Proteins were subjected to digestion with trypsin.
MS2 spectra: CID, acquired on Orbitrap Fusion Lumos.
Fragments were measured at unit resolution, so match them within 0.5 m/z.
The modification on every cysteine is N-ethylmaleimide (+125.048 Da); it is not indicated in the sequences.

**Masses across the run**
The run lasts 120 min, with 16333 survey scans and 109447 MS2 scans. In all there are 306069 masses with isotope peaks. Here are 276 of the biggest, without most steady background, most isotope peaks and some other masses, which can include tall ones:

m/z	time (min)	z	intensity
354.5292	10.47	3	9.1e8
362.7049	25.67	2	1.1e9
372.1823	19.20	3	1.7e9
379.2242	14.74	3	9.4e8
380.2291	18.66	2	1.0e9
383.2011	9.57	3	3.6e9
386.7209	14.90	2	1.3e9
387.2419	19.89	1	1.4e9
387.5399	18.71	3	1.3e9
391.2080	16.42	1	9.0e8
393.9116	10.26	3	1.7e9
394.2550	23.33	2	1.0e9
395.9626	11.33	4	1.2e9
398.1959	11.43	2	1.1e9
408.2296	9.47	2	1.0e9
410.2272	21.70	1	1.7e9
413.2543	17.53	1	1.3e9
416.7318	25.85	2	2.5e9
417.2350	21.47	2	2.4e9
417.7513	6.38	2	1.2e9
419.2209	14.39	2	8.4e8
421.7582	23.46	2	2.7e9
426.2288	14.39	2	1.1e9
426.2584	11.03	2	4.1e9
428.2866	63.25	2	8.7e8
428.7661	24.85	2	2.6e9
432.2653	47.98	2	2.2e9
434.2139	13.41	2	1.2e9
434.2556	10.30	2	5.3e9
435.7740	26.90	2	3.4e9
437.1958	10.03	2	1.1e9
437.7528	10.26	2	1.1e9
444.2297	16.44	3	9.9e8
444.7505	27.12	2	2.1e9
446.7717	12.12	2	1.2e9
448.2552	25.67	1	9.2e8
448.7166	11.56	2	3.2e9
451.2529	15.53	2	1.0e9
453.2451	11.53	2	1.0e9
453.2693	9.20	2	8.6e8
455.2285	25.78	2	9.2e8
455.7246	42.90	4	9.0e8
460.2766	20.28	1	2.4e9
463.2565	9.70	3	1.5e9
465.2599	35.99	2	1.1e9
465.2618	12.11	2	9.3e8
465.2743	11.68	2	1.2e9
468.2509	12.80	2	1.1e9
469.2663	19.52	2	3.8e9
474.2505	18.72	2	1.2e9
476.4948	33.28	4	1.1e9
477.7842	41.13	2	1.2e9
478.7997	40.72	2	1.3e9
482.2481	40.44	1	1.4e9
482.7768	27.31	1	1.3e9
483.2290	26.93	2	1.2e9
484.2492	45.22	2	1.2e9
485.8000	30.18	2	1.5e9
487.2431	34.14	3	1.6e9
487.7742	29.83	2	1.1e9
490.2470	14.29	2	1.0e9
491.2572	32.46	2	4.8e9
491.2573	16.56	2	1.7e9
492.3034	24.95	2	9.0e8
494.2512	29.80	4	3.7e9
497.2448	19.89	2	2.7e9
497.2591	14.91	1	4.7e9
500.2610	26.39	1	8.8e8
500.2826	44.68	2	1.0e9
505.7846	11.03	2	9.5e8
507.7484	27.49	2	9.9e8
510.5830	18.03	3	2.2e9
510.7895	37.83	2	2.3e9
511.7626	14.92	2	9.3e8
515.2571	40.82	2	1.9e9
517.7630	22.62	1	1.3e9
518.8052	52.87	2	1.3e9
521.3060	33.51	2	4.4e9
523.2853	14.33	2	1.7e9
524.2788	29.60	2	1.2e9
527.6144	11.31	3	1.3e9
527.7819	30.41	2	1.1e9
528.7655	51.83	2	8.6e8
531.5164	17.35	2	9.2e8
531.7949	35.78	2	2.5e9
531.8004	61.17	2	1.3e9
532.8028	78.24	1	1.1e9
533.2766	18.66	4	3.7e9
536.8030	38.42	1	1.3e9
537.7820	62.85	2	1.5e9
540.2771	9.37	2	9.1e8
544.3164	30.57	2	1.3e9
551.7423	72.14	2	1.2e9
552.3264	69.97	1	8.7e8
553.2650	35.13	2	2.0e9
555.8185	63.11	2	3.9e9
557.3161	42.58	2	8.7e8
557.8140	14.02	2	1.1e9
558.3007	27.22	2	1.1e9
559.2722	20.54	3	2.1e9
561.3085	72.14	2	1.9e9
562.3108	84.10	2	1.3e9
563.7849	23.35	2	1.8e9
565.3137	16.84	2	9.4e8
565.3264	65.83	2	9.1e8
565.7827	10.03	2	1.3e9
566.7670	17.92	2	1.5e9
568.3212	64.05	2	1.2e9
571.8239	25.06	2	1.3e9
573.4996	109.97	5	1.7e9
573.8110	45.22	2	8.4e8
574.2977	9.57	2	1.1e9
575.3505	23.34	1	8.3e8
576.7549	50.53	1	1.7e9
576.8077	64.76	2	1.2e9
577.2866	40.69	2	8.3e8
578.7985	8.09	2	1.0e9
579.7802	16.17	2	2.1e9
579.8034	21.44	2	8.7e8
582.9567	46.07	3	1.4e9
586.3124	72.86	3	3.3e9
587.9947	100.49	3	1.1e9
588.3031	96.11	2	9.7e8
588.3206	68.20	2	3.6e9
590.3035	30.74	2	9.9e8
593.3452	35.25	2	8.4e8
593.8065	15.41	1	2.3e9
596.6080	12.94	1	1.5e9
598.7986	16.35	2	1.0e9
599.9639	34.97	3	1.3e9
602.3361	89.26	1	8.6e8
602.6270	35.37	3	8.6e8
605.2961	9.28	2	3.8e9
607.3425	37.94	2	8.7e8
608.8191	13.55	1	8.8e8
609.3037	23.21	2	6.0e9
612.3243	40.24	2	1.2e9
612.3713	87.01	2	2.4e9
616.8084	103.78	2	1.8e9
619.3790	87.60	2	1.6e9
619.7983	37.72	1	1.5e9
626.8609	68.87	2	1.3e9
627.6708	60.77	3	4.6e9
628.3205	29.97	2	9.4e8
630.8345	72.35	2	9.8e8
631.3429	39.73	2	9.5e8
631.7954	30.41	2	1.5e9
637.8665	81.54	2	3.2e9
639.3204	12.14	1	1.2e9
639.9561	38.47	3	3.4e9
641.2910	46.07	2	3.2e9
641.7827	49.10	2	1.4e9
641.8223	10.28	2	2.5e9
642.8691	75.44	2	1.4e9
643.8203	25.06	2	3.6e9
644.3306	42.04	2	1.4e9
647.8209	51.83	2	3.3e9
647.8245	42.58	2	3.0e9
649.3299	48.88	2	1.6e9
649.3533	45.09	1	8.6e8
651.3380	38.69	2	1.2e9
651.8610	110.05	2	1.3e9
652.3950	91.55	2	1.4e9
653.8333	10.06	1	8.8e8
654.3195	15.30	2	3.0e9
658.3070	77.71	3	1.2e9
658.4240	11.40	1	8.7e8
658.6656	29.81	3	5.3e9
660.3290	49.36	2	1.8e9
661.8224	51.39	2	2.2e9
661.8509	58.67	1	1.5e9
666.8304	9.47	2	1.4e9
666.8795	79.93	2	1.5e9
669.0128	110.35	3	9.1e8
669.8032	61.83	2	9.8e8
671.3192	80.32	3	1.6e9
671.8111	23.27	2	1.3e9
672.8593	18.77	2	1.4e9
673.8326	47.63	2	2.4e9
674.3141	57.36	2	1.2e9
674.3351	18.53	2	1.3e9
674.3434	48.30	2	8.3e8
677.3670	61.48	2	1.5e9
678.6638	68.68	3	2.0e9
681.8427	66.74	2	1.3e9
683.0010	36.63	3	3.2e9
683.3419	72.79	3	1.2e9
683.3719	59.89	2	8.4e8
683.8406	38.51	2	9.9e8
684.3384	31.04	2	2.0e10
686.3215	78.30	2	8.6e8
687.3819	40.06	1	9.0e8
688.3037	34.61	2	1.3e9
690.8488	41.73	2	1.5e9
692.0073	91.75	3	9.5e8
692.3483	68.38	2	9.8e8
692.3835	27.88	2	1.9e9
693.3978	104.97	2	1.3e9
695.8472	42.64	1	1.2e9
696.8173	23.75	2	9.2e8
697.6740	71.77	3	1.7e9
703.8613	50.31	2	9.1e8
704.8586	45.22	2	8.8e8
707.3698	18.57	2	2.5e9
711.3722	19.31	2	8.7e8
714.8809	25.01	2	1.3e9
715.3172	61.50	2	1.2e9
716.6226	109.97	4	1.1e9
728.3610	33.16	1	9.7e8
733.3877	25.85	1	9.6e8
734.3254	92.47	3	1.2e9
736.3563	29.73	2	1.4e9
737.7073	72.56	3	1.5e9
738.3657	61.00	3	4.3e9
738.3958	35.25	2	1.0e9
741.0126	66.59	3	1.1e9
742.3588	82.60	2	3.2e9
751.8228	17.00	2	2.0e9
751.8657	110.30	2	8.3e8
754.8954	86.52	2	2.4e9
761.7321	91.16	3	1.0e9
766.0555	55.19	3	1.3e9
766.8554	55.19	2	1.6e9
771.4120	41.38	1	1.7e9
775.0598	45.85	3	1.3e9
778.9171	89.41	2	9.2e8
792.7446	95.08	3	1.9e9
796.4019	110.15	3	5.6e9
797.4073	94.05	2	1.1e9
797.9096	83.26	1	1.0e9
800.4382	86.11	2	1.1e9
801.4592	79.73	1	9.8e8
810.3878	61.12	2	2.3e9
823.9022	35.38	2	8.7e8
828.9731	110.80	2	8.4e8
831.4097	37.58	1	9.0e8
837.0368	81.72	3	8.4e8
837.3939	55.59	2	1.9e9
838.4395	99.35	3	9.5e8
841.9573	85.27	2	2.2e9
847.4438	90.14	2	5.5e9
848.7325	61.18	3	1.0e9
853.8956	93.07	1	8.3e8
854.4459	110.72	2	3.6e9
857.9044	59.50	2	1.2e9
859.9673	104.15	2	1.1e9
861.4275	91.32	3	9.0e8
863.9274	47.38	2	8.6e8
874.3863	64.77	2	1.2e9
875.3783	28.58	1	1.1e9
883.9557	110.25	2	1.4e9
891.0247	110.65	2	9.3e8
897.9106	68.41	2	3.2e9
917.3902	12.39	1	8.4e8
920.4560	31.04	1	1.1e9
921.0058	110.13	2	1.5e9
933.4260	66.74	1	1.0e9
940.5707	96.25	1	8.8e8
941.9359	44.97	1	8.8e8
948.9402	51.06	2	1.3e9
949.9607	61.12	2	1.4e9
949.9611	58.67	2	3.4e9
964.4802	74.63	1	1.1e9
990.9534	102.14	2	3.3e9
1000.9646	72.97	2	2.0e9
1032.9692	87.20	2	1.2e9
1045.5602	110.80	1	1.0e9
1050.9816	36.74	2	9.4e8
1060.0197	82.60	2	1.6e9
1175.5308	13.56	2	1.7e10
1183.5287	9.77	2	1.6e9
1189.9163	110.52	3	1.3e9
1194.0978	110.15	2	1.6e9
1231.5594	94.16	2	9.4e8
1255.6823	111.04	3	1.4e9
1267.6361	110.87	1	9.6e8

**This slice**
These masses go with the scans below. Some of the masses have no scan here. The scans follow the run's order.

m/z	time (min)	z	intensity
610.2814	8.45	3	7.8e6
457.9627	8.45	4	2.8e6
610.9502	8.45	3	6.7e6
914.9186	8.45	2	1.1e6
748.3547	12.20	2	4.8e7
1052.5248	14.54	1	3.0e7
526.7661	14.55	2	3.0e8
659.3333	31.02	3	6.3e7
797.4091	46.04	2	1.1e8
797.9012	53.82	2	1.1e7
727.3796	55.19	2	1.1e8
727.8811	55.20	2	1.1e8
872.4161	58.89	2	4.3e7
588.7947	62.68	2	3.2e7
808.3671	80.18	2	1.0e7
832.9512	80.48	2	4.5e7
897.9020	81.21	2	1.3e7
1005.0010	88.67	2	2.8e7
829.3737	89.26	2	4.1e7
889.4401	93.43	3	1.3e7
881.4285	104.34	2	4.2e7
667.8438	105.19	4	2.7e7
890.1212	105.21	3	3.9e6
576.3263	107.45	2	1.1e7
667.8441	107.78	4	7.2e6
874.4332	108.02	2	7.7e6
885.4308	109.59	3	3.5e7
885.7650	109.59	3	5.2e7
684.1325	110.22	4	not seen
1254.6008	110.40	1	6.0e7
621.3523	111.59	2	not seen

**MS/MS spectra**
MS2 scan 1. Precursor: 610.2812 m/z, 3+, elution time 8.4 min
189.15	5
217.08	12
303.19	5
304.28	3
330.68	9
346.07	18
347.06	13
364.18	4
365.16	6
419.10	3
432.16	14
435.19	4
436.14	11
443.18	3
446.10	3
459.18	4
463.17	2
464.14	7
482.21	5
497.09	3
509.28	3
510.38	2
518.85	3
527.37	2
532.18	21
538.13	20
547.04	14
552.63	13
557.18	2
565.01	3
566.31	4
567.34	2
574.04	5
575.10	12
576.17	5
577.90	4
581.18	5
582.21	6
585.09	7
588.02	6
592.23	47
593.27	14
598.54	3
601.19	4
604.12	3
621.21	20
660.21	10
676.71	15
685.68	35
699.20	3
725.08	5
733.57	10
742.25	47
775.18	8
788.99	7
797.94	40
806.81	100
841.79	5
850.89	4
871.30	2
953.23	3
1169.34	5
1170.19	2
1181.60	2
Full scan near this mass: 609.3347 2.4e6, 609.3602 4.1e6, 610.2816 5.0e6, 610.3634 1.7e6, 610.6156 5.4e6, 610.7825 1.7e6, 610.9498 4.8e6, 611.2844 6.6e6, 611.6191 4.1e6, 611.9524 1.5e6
Interpreted peaks: y2 = 303.19; y3 = 432.16; y4 = 547.04; y5 = 660.21; y5^2 = 330.68; y6 = 775.18; y8^2 = 509.28; y9^2 = 552.63; y10^2 = 621.21; y11^2 = 685.68; y12^2 = 742.25; y13^2 = 806.81; y13^3 = 538.13; y14^2 = 871.30; b2 = 217.08; b3 = 346.07; b4 = 459.18; b5 = 588.02; b6 = 725.08; b10 = 1169.34; b10^2 = 585.09; b12^2 = 699.20; b14^2 = 841.79; y11-H2O^2 = 676.71; y13-H2O^2 = 797.94; y12-H2O^2 or y12-NH3^2 = 733.57; b10 13C = 1170.19
Best candidate: SEEIEHSNQDLDERK (prob. 99%)

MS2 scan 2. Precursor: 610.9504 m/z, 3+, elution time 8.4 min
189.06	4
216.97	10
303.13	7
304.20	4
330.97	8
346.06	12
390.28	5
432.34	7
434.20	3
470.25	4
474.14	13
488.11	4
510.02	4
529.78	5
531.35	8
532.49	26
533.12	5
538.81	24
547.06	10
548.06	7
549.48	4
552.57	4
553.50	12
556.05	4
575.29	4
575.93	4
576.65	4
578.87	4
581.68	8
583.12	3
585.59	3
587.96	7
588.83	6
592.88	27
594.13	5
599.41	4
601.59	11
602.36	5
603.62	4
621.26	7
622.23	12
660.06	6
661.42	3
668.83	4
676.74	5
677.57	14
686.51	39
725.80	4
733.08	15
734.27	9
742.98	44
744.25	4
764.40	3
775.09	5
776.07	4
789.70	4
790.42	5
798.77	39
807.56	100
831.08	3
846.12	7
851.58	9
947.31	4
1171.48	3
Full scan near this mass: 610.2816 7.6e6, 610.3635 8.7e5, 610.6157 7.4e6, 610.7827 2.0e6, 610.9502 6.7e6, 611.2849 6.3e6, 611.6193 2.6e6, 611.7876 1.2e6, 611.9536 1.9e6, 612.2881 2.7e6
Interpreted peaks: y2 = 303.13; y3 = 432.34; y4 = 547.06; y9^2 = 553.50; y10^2 = 622.23; y11^2 = 686.51; y12^2 = 742.98; y13^2 = 807.56; y13^3 = 538.81; y14^3 = 581.68; b2 = 216.97; b3 = 346.06; b10^2 = 585.59; b13^2 = 764.40; a2 = 189.06; y11-H2O^2 or y11-NH3^2 = 677.57; y13-NH3^2 or y13-H2O^2 = 798.77
Best candidate: SEEIEHSN(+0.98)QDLDERK with an M+1 precursor (prob. 65%); or SEEIEHSNQ(+0.98)DLDERK with an M+1 precursor (prob. 25%)

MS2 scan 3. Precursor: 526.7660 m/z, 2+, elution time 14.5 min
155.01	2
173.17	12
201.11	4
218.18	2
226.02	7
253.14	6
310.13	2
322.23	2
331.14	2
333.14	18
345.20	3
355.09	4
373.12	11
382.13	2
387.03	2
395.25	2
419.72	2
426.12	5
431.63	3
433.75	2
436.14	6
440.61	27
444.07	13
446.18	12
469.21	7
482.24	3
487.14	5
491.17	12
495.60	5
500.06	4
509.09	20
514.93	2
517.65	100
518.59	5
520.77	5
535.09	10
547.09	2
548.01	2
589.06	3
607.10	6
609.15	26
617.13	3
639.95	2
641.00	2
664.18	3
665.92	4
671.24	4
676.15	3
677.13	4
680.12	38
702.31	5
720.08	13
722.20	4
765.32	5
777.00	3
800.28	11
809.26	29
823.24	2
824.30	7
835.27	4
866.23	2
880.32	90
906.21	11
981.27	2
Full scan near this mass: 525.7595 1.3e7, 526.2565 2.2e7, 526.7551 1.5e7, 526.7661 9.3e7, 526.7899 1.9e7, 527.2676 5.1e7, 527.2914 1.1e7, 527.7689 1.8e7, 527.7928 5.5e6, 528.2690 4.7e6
Interpreted peaks: y3 = 333.14; y4 = 446.18; y5 = 609.15; y6 = 680.12; y7 = 809.26; y8 = 880.32; y8^2 = 440.61; y9 = 981.27; y9^2 = 491.17; b2 = 173.17; b4 = 373.12; b5 = 444.07; b6 = 607.10; b7 = 720.08; b9 = 906.21; b2-H2O = 155.01; b3-H2O = 226.02; b4-H2O = 355.09; b5-H2O = 426.12; b6-H2O = 589.06; b7-H2O = 702.31; prec-H2O^2 = 517.65
Best candidate: ATAEAYLGEK (prob. 99%)

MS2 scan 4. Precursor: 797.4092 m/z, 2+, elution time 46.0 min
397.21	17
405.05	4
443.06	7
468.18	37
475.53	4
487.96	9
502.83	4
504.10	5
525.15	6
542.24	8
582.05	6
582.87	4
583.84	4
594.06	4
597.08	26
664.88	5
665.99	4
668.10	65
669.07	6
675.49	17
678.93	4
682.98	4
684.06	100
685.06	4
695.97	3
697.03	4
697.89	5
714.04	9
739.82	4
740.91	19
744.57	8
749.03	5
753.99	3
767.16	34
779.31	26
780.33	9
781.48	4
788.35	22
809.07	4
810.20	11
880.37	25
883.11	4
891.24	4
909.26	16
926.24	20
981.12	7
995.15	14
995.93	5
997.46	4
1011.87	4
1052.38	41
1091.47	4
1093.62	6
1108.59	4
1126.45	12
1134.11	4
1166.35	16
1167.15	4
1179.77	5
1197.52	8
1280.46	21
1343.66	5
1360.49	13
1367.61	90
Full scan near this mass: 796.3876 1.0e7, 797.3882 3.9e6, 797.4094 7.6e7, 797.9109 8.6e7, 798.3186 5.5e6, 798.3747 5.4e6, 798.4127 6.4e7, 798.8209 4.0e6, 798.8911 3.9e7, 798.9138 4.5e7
Interpreted peaks: y3 = 397.21; y4 = 468.18; y5 = 597.08; y6 = 668.10; y7 = 767.16; y8 = 880.37; y9 = 995.15; y10 = 1052.38; y11 = 1166.35; y11^2 = 583.84; y12 = 1280.46; y13 = 1367.61; y13^2 = 684.06; y14^2 = 740.91; b5 = 542.24; b7 = 714.04; b9 = 926.24; b10 = 997.46; b11 = 1126.45; b12 = 1197.52; b13 = 1360.49; b5-NH3 = 525.15; b6-NH3 = 582.05; b7-NH3 = 697.03; b8-NH3 = 810.20; b9-NH3 = 909.26; prec-H2O^2 = 788.35; y6 13C = 669.07
Best candidate: IISNNGDLVAEAYSK (prob. 99%)

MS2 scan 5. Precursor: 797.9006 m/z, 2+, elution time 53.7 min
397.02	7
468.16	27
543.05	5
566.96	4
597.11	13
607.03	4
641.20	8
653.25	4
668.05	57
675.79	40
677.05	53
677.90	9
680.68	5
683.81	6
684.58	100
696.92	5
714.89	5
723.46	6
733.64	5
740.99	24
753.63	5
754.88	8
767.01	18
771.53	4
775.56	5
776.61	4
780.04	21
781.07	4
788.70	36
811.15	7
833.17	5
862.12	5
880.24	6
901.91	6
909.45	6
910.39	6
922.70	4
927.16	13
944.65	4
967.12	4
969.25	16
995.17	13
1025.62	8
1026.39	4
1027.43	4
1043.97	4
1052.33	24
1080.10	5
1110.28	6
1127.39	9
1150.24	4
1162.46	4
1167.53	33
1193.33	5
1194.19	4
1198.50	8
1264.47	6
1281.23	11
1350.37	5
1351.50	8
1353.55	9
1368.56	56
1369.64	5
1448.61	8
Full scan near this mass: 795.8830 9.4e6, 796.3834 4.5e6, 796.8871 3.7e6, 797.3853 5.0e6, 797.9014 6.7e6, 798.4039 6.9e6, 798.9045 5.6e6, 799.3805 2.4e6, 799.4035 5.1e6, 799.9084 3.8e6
Compared with scan 4, this peptide measures about 0.98 Da heavier. Shared peaks include scan 4's y3, y4, y5, y6, y7, y8, y9 and y10.
Interpreted peaks: y3 = 397.02; y4 = 468.16; y5 = 597.11; y6 = 668.05; y7 = 767.01; y8 = 880.24; y9 = 995.17; y10 = 1052.33; y11 = 1167.53; y12 = 1281.23; y12^2 = 641.20; y13 = 1368.56; y13^2 = 684.58; b5 = 543.05; b9 = 927.16; b11 = 1127.39; b12 = 1198.50; b14 = 1448.61; y12-NH3 = 1264.47; y13-H2O = 1350.37; y13-NH3 = 1351.50; y13-H2O^2 = 675.79; b8-NH3 = 811.15; b9-H2O = 909.45; b9-NH3 = 910.39; b11-NH3 = 1110.28; prec-H2O^2 = 788.70; y13 13C = 1369.64
Best candidate: IISNN(+0.98)GDLVAEAYSK (prob. 98%)

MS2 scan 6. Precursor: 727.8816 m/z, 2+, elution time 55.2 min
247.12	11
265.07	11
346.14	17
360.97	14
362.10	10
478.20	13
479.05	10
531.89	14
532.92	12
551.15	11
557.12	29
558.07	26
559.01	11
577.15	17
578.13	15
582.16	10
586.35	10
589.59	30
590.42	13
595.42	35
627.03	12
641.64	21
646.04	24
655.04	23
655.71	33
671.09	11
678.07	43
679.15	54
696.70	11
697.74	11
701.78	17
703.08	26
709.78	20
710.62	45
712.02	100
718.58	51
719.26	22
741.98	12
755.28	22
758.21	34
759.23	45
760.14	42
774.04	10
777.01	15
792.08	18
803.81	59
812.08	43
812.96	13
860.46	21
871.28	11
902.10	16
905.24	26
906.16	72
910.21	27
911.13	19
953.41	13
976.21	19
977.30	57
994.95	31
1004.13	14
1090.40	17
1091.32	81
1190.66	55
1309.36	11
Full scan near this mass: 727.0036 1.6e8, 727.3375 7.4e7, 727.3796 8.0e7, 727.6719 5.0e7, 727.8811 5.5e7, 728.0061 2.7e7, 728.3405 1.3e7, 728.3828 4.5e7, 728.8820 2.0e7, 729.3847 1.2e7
Interpreted peaks: y5 = 577.15; y6 = 678.07; y10 = 1090.40; y11^2 = 595.42; y12^2 = 646.04; b2 = 265.07; b4 = 478.20; b2-H2O = 247.12; b3-H2O = 346.14; b8-NH3 = 860.46; prec-H2O^2 = 718.58
Best candidate: YTVNANITSELTK with an M+1 precursor (prob. 98%)

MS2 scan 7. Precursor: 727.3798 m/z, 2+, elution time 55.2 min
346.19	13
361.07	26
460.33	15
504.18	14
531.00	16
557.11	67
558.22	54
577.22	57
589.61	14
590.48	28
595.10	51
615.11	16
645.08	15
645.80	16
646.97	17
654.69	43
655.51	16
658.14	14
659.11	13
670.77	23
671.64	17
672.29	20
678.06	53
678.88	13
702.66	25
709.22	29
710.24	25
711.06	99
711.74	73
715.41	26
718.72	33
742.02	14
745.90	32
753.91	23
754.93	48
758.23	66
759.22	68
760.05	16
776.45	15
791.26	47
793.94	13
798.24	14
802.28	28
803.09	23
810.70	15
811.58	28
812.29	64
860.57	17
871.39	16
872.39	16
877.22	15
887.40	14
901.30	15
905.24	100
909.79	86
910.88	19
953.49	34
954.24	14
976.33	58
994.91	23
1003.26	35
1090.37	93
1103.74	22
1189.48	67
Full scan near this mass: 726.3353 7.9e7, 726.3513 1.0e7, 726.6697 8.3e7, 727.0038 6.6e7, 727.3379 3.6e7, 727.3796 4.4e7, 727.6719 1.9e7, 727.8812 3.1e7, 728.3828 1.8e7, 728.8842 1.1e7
Interpreted peaks: y3 = 361.07; y5 = 577.22; y6 = 678.06; y7 = 791.26; y8 = 905.24; y9 = 976.33; y10 = 1090.37; y11 = 1189.48; y11^2 = 595.10; y12^2 = 645.80; b8 = 877.22; b5-H2O = 531.00; b6-H2O = 645.08; b7-H2O = 758.23; b7-NH3 = 759.22; y6 13C = 678.88; b7-NH3 13C = 760.05
Best candidate: YTVNANITSELTK (prob. 99%)

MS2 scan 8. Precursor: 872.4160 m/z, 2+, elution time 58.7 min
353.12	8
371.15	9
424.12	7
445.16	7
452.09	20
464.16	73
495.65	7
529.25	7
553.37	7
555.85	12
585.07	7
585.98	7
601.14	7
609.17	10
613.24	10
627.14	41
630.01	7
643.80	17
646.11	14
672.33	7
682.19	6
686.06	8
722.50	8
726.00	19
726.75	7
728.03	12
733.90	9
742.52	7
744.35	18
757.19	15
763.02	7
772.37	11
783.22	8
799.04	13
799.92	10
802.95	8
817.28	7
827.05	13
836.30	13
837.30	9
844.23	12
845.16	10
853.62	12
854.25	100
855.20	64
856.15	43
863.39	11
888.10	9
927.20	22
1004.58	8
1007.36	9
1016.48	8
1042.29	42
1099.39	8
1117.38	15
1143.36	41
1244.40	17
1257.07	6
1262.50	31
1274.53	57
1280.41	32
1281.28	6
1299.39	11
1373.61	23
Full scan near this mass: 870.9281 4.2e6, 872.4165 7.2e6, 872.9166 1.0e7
Interpreted peaks: y4 = 464.16; y5 = 627.14; y6 = 728.03; y9 = 927.20; y10 = 1042.29; y11 = 1143.36; y12 = 1274.53; y13 = 1373.61; y15^2 = 772.37; b4 = 371.15; b6 = 601.14; b8 = 817.28; b9 = 888.10; b11 = 1016.48; b12 = 1117.38; b13 = 1280.41; y5-H2O = 609.17; b4-H2O = 353.12; b5-H2O = 452.09; b12-H2O = 1099.39; b13-H2O = 1262.50; prec-H2O^2 = 863.39; b13 13C = 1281.28
Best candidate: EAGLVMTDAGATYPYGK (prob. 99%)

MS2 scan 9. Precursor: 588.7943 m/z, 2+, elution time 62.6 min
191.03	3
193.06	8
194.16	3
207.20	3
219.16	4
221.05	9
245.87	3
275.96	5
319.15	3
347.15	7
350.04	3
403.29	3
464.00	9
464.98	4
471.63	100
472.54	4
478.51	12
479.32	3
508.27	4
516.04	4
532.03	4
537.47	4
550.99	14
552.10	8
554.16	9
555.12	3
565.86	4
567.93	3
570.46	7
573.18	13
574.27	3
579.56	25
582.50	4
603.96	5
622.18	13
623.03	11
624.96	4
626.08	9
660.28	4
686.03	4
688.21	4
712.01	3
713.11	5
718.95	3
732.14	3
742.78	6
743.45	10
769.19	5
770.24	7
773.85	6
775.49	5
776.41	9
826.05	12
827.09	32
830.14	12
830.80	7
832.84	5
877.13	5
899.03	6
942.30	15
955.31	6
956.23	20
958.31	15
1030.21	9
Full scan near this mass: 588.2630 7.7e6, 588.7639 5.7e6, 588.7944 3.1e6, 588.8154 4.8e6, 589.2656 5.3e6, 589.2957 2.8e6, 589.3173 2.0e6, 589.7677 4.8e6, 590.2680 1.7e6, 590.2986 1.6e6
Interpreted peaks: y2 = 403.29; y4 = 573.18; y6 = 743.45; y7 = 830.14; y9 = 958.31; b2 = 219.16; b3 = 275.96; b4 = 347.15; a2 = 191.03; a4 = 319.15; prec-H2O^2 = 579.56; y4 13C = 574.27
Best candidate: AFGASGIGLCR (prob. 99%)

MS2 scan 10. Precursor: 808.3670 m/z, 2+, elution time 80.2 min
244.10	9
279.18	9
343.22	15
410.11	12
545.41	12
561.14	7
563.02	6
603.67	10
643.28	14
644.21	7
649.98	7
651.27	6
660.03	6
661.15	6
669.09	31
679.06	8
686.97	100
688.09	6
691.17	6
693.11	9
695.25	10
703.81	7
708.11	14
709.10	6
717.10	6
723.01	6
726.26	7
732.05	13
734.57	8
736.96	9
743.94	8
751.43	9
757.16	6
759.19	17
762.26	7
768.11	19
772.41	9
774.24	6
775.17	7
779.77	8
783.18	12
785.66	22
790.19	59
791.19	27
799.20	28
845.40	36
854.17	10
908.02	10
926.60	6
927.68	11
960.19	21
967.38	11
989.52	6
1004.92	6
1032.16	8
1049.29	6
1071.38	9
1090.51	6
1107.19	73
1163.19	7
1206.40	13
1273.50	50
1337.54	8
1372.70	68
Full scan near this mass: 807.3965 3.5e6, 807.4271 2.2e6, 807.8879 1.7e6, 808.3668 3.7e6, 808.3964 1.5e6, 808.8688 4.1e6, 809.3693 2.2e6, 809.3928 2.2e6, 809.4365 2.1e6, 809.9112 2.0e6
Interpreted peaks: y2 = 244.10; y3 = 343.22; y6 = 708.11; y7 = 845.40; y8 = 960.19; y9 = 1107.19; y10 = 1206.40; y10^2 = 603.67; y11 = 1337.54; y11^2 = 669.09; b2 = 279.18; b3 = 410.11; b8 = 1071.38; b10 = 1273.50; b11 = 1372.70; b11^2 = 686.97; y6-NH3 = 691.17; y9-NH3 = 1090.51; y5 or y9-H2O^2 = 545.41; prec-H2O^2 = 799.20; y6 13C = 709.10
Best candidate: FMMVFDHYSDVPK (prob. 99%)

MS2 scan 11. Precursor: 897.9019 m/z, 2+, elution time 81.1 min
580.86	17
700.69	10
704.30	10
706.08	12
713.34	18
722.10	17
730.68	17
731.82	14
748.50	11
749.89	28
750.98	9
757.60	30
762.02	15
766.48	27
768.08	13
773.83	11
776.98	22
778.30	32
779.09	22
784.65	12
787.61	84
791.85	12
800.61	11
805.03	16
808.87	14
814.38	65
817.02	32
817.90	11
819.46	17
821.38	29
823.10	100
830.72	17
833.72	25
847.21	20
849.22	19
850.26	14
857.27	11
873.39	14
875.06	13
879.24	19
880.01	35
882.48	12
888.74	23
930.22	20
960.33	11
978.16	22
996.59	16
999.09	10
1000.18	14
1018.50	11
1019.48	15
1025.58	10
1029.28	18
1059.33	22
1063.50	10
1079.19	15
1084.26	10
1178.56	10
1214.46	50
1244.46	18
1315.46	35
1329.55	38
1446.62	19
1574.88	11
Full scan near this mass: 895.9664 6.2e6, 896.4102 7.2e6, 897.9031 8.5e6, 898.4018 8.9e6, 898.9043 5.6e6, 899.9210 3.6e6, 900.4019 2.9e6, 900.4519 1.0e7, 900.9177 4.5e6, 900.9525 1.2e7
Interpreted peaks: y8 = 817.02; y9 = 930.22; y10 = 1029.28; y12 = 1214.46; y13 = 1315.46; y14 = 1446.62; y16^2 = 833.72; b10 = 978.16; b13 = 1329.55; b16^2 = 787.61; b17^2 = 823.10; b9-H2O = 847.21; b10-H2O = 960.33; y6 or b6 = 580.86; prec-H2O^2 = 888.74; y8 13C = 817.90
Best candidate: GAGYMTGQVLHVDGGMAM (prob. 99%)

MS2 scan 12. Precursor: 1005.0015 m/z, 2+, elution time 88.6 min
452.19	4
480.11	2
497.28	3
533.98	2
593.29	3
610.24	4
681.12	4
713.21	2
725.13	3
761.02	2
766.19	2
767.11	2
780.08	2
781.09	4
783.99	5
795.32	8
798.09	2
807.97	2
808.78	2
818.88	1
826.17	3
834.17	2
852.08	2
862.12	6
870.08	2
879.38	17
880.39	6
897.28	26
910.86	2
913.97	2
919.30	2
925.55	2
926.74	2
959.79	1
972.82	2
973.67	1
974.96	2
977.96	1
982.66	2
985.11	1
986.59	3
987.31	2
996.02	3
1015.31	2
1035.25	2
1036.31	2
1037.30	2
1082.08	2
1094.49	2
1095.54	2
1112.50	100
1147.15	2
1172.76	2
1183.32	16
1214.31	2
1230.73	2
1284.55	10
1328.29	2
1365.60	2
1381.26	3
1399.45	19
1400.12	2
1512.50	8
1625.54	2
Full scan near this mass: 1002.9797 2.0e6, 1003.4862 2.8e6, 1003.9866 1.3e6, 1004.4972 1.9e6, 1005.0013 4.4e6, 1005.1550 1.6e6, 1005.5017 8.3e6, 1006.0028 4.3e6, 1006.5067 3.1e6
Interpreted peaks: y5 = 533.98; y6 = 681.12; y7 = 795.32; y9 = 1015.31; y10 = 1112.50; y11 = 1183.32; y12 = 1284.55; y13 = 1399.45; y14 = 1512.50; b5 = 497.28; b6 = 610.24; b7 = 725.13; b8 = 826.17; b9 = 897.28; y10-H2O = 1094.49; b6-NH3 = 593.29; b9-H2O = 879.38; prec-H2O^2 = 996.02
Best candidate: LGVNLIDTAPGYNFGNSEK (prob. 99%)

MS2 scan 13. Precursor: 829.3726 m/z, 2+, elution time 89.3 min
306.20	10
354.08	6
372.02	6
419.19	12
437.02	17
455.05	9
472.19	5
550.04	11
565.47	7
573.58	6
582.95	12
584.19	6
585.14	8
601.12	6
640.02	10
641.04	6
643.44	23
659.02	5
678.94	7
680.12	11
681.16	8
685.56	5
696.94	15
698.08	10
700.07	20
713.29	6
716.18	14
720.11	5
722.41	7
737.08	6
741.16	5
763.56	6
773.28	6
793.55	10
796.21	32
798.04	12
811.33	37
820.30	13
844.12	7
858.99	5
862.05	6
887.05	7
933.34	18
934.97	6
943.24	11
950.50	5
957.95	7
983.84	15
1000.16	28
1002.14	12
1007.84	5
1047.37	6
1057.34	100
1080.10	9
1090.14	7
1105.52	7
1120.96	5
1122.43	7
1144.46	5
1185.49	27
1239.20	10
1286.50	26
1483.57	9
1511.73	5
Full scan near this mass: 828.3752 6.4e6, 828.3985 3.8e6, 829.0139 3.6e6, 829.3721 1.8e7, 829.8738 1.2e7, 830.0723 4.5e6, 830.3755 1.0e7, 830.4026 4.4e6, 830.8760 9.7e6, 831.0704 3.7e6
Interpreted peaks: y2 = 306.20; y3 = 419.19; y4 = 550.04; y6 = 796.21; y7 = 943.24; y7^2 = 472.19; y8 = 1000.16; y9 = 1057.34; y10 = 1185.49; y11 = 1286.50; y12^2 = 700.07; b3 = 372.02; b5 = 601.12; b11 = 1239.20; b13 = 1483.57; b3-H2O = 354.08; b4-H2O = 455.05; b6-H2O = 640.02; b8-H2O = 844.12; prec-H2O^2 = 820.30
Best candidate: EEITQGGFDMMIMR (prob. 99%)

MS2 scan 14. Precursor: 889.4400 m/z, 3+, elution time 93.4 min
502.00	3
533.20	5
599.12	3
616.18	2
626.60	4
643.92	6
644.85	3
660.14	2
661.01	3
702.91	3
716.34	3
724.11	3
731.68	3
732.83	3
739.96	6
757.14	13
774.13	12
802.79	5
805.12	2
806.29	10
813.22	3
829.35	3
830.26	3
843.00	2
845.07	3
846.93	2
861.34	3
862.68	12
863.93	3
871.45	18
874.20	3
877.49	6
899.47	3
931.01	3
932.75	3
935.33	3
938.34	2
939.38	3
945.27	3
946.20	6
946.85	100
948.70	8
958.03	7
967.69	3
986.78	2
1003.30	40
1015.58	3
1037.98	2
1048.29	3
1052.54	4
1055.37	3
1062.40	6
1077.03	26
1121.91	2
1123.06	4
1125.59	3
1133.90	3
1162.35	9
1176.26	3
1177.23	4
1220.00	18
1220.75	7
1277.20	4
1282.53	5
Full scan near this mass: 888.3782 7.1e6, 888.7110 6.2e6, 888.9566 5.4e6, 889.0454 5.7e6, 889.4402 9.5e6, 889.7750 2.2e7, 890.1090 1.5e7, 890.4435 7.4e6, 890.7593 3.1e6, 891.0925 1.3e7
Interpreted peaks: y7 = 861.34; y14^2 = 806.29; y15^2 = 862.68; y17^2 = 946.85; y18^2 = 1003.30; y19^2 = 1077.03; y20^2 = 1133.90; y21^2 = 1162.35; y22^2 = 1220.00; b6 = 661.01; b7 = 774.13; b8 = 871.45; b10 = 1055.37; b7-NH3 = 757.14
Best candidate: LNDGNFIPALGFGTYKPEEVNENK (prob. 99%)

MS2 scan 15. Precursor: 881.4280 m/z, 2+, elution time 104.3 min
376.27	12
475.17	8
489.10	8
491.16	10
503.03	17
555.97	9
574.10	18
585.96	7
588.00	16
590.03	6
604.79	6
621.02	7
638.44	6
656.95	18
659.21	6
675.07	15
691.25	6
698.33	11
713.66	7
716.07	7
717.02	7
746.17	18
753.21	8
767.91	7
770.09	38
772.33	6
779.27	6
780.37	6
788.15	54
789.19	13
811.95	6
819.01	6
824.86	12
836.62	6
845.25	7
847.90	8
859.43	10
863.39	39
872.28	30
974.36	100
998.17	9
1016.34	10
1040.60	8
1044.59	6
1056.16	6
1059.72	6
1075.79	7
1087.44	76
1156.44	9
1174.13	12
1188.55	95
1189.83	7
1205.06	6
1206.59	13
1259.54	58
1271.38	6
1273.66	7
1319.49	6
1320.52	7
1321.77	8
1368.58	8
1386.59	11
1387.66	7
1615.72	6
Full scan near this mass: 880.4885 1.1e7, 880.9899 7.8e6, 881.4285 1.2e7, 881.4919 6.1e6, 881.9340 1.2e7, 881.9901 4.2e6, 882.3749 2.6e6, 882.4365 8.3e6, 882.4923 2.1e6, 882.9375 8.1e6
Interpreted peaks: y4 = 376.27; y5 = 475.17; y6 = 588.00; y7 = 659.21; y8 = 746.17; y9 = 974.36; y10 = 1087.44; y11 = 1188.55; y12 = 1259.54; b6 = 503.03; b7 = 574.10; b8 = 675.07; b9 = 788.15; b10 = 1016.34; b12 = 1174.13; b14 = 1386.59; b17 = 1615.72; b7-H2O = 555.97; b9-H2O = 770.09; b10-H2O = 998.17; b12-H2O = 1156.44; b14-H2O = 1368.58; b8-H2O or y13-H2O^2 = 656.95; prec-H2O^2 = 872.28; b9 13C = 789.19
Best candidate: ADMGGAATICSAIVSAAK (prob. 99%)

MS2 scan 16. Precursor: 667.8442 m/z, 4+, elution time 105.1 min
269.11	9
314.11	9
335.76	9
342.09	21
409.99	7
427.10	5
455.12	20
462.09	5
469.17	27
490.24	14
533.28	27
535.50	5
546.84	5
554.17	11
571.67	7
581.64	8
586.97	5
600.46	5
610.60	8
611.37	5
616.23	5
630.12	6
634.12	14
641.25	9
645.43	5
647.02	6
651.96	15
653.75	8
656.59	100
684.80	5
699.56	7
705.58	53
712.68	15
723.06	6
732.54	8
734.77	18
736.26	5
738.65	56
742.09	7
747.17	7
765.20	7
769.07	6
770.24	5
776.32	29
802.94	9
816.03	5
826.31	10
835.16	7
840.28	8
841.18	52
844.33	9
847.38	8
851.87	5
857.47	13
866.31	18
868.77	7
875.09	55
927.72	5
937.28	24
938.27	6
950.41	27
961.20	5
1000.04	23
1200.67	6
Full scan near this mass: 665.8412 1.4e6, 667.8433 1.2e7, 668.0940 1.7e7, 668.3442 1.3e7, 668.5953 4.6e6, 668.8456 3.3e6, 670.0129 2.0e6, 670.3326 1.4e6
Interpreted peaks: y4 = 462.09; y5 = 533.28; y6^2 = 335.76; y8 = 840.28; y9 = 937.28; y9^2 = 469.17; y14^2 = 734.77; y14^3 = 490.24; y16^3 = 581.64; y20^3 = 705.58; y21^3 = 738.65; y22^3 = 776.32; b2 = 342.09; b3 = 455.12; b4 = 554.17; b10 = 1200.67; b12^2 = 684.80; b14^2 = 816.03; b15^2 = 866.31; b17^2 = 950.41; b18^2 = 1000.04; b19^3 = 712.68; b15-H2O^2 = 857.47; a2 = 314.11; a3 = 427.10; y17^3 or b16^3 = 610.60; y9 13C = 938.27
Best candidate: CLLVTLASHHPADFTPAVHASLDK (prob. 99%)

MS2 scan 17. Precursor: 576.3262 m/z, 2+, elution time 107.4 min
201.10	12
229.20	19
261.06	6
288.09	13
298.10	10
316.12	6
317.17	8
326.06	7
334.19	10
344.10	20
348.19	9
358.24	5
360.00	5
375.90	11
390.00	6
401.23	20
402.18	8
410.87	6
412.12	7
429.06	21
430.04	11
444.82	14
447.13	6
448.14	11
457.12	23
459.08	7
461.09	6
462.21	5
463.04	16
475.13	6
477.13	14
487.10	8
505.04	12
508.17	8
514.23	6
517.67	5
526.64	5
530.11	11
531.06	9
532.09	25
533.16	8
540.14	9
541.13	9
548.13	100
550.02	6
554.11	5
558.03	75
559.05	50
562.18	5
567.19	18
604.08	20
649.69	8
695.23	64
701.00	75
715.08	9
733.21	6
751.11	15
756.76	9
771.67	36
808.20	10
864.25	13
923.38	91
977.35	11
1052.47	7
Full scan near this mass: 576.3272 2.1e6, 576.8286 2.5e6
Interpreted peaks: y2 = 288.09; y3 = 401.23; y4 = 548.13; y5 = 695.23; y5^2 = 348.19; y7 = 923.38; b4 = 457.12; b5 = 604.08; b6 = 751.11; b7 = 864.25; b8 = 977.35; b6-H2O = 733.21; a2 = 201.10; prec-H2O^2 = 567.19
Best candidate: LDLDFFILR (prob. 95%)

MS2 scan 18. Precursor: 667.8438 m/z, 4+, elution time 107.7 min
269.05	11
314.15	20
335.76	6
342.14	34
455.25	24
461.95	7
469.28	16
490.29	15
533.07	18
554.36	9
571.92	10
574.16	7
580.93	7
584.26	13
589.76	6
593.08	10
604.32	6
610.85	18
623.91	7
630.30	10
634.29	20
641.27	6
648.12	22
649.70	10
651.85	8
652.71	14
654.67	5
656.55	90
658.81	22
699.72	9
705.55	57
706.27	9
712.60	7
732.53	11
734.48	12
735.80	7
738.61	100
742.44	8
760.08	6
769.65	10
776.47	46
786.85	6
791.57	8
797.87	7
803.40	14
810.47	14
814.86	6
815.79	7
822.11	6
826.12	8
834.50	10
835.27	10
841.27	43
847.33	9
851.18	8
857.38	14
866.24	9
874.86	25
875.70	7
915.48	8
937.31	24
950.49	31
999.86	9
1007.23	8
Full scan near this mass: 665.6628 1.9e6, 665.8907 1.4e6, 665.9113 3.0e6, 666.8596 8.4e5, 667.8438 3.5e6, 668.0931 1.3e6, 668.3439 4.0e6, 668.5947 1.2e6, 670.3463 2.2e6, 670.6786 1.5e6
The same precursor as scan 16, but 3 min later. Recurring here: that scan's y5, y6^2, y9, y9^2, y14^3, y20^3, y21^3 and y22^3.
Interpreted peaks: y5 = 533.07; y6^2 = 335.76; y9 = 937.31; y9^2 = 469.28; y14^3 = 490.29; y15^2 = 803.40; y20^3 = 705.55; y21^3 = 738.61; y22^3 = 776.47; b2 = 342.14; b3 = 455.25; b4 = 554.36; b13^2 = 742.44; b14^2 = 815.79; b15^2 = 866.24; b17^2 = 950.49; b18^2 = 999.86; b15-H2O^2 = 857.38; a2 = 314.15; y18^3 or b17^3 = 634.29
Best candidate: CLLVTLASHHPADFTPAVHASLDK (prob. 99%)

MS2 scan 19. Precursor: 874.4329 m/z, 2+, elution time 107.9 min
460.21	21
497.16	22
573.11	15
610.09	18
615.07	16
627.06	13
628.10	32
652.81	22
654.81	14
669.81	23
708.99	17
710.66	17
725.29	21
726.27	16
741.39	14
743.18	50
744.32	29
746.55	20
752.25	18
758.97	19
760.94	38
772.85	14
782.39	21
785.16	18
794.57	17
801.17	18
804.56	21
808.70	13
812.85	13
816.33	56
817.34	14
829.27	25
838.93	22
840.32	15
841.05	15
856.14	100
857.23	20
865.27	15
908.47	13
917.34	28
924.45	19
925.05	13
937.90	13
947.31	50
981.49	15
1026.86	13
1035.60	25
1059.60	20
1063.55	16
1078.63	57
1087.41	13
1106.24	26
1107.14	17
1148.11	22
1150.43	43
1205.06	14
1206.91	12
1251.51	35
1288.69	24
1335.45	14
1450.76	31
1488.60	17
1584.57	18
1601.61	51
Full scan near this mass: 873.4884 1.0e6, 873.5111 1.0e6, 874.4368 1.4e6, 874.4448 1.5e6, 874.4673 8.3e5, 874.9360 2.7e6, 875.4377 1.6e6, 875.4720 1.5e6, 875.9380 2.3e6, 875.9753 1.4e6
Interpreted peaks: y4 = 460.21; y5 = 573.11; y7 = 816.33; y8 = 947.31; y9 = 1078.63; y11 = 1335.45; y12 = 1450.76; y13^2 = 782.39; b7 = 801.17; b11 = 1288.69; b13 = 1488.60; b14 = 1601.61; b14-NH3 = 1584.57; prec-H2O^2 = 865.27; y7 13C = 817.34
Best candidate: LAIDEQMMNEIEAIK (prob. 99%)

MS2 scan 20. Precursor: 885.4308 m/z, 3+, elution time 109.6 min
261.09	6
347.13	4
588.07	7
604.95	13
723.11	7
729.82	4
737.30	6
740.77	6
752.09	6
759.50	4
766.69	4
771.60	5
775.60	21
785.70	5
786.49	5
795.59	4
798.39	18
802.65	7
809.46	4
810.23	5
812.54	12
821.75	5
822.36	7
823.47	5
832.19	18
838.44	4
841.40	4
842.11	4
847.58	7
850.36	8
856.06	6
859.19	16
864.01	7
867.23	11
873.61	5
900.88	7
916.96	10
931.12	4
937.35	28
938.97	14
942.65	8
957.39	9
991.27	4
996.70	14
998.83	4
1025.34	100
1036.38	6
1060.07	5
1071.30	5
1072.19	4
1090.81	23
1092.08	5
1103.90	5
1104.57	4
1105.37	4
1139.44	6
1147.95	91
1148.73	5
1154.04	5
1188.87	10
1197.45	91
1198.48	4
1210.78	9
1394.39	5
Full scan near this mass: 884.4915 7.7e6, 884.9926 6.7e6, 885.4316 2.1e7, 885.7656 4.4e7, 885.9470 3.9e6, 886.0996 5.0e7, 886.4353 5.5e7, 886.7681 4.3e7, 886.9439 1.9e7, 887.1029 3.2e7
Interpreted peaks: y3 = 347.13; y6 = 723.11; y7 = 822.36; y8 = 937.35; y9 = 1036.38; y12 = 1394.39; y13^2 = 775.60; y14^2 = 832.19; y17^2 = 996.70; y18^2 = 1025.34; y19^2 = 1090.81; y20^2 = 1147.95; y21^2 = 1197.45; b2 = 261.09; b5 = 604.95; b9 = 991.27; b10 = 1104.57; b16^2 = 916.96; b21^2 = 1210.78; b17-H2O^2 = 957.39; b15^2 or b8-NH3 = 859.19; y21-NH3^2 or y21-H2O^2 = 1188.87; y7 13C = 823.47
Best candidate: IFVNMGDVDIRDENVDVDNFISK (prob. 99%)

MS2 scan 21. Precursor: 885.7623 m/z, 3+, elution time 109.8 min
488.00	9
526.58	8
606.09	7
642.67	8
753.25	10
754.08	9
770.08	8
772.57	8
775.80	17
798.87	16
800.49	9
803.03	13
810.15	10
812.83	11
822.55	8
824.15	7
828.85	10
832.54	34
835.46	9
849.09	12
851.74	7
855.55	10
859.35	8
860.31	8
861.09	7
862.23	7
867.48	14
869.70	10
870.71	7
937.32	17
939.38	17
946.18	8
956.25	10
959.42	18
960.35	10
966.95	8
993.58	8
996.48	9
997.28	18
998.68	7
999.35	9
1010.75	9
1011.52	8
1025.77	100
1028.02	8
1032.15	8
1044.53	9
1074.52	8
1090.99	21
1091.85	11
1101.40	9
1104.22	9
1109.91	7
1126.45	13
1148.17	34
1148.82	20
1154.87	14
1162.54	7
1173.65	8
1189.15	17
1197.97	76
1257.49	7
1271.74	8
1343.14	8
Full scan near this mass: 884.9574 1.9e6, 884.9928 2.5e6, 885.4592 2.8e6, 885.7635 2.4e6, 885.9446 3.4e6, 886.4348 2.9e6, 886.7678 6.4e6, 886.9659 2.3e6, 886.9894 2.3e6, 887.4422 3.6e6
Relative to scan 20, the neutral mass is about 0.99 Da heavier. Shared peaks include that scan's y7, y8, y13^2, y14^2, y18^2, y19^2 and y20^2.
Interpreted peaks: y7 = 822.55; y8 = 937.32; y13^2 = 775.80; y14^2 = 832.54; y16^2 = 939.38; y17^2 = 997.28; y18^2 = 1025.77; y19^2 = 1090.99; y20^2 = 1148.17; y21^2 = 1197.97; y22^2 = 1271.74; b13^2 = 753.25; b17^2 = 966.95; b8-H2O = 859.35
Best candidate: IFVN(+0.98)MGDVDIRDENVDVDNFISK (prob. 50%); or IFVNMGDVDIRDENVDVDNFISK with an M+1 precursor (prob. 40%)
The 1 Da shift has two readings: isotope or deamidation.

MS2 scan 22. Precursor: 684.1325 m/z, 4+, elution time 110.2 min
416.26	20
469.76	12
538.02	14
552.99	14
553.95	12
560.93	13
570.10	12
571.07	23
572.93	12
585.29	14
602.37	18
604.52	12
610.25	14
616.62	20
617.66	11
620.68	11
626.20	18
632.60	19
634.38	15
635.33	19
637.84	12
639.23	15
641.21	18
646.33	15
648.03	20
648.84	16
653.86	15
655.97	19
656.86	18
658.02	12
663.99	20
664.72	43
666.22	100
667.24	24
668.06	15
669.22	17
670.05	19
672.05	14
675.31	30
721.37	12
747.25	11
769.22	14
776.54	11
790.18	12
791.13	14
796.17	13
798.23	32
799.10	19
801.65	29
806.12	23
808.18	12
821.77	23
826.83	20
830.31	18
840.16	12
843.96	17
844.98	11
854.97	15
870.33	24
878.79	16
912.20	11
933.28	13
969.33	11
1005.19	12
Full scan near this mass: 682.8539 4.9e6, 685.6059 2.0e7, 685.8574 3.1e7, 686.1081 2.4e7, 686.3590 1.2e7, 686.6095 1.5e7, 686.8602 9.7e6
Interpreted peaks: no ion series assigned
Best candidate: unidentified

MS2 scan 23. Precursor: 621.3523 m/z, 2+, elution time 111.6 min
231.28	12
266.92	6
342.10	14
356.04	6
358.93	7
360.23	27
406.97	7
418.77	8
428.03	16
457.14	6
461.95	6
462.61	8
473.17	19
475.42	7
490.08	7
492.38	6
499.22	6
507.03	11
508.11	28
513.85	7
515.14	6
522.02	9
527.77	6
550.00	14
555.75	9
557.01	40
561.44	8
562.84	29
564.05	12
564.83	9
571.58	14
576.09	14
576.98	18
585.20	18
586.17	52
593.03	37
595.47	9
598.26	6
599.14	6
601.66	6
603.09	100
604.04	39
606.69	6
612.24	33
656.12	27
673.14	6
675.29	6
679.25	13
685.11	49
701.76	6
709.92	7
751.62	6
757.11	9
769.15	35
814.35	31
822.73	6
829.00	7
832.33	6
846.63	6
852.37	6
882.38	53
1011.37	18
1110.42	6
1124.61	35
Interpreted peaks: y3 = 360.23; y4 = 473.17; y5 = 586.17; y6 = 685.11; y7 = 814.35; b5 = 428.03; b6 = 557.01; b7 = 656.12; b8 = 769.15; b9 = 882.38; b10 = 1011.37; b11 = 1124.61; y3-H2O = 342.10; prec-H2O^2 = 612.24
Best candidate: GDAALEVLLELV (prob. 99%)

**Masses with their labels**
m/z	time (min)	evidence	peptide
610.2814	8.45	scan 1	SEEIEHSNQDLDERK
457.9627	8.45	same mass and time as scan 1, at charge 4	SEEIEHSNQDLDERK
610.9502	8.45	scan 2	SEEIEHSN(+0.98)QDLDERK with an M+1 precursor (uncertain)
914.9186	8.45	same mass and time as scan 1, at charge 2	SEEIEHSNQDLDERK
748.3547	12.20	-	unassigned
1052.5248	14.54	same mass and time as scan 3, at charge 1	ATAEAYLGEK
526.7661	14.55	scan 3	ATAEAYLGEK
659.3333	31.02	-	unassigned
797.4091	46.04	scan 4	IISNNGDLVAEAYSK
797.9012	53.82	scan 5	IISNN(+0.98)GDLVAEAYSK
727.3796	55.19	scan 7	YTVNANITSELTK
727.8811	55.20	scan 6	YTVNANITSELTK with an M+1 precursor
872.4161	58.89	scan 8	EAGLVMTDAGATYPYGK
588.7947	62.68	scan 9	AFGASGIGLCR
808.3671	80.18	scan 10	FMMVFDHYSDVPK
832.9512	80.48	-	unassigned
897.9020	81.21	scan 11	GAGYMTGQVLHVDGGMAM
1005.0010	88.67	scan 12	LGVNLIDTAPGYNFGNSEK
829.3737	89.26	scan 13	EEITQGGFDMMIMR
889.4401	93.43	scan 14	LNDGNFIPALGFGTYKPEEVNENK
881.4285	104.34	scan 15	ADMGGAATICSAIVSAAK
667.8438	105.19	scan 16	CLLVTLASHHPADFTPAVHASLDK
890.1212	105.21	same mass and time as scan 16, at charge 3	CLLVTLASHHPADFTPAVHASLDK
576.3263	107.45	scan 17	LDLDFFILR
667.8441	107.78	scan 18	CLLVTLASHHPADFTPAVHASLDK
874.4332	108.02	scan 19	LAIDEQMMNEIEAIK
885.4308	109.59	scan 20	IFVNMGDVDIRDENVDVDNFISK
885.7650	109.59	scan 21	IFVN(+0.98)MGDVDIRDENVDVDNFISK (uncertain)
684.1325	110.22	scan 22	unassigned
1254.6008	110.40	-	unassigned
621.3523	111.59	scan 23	GDAALEVLLELV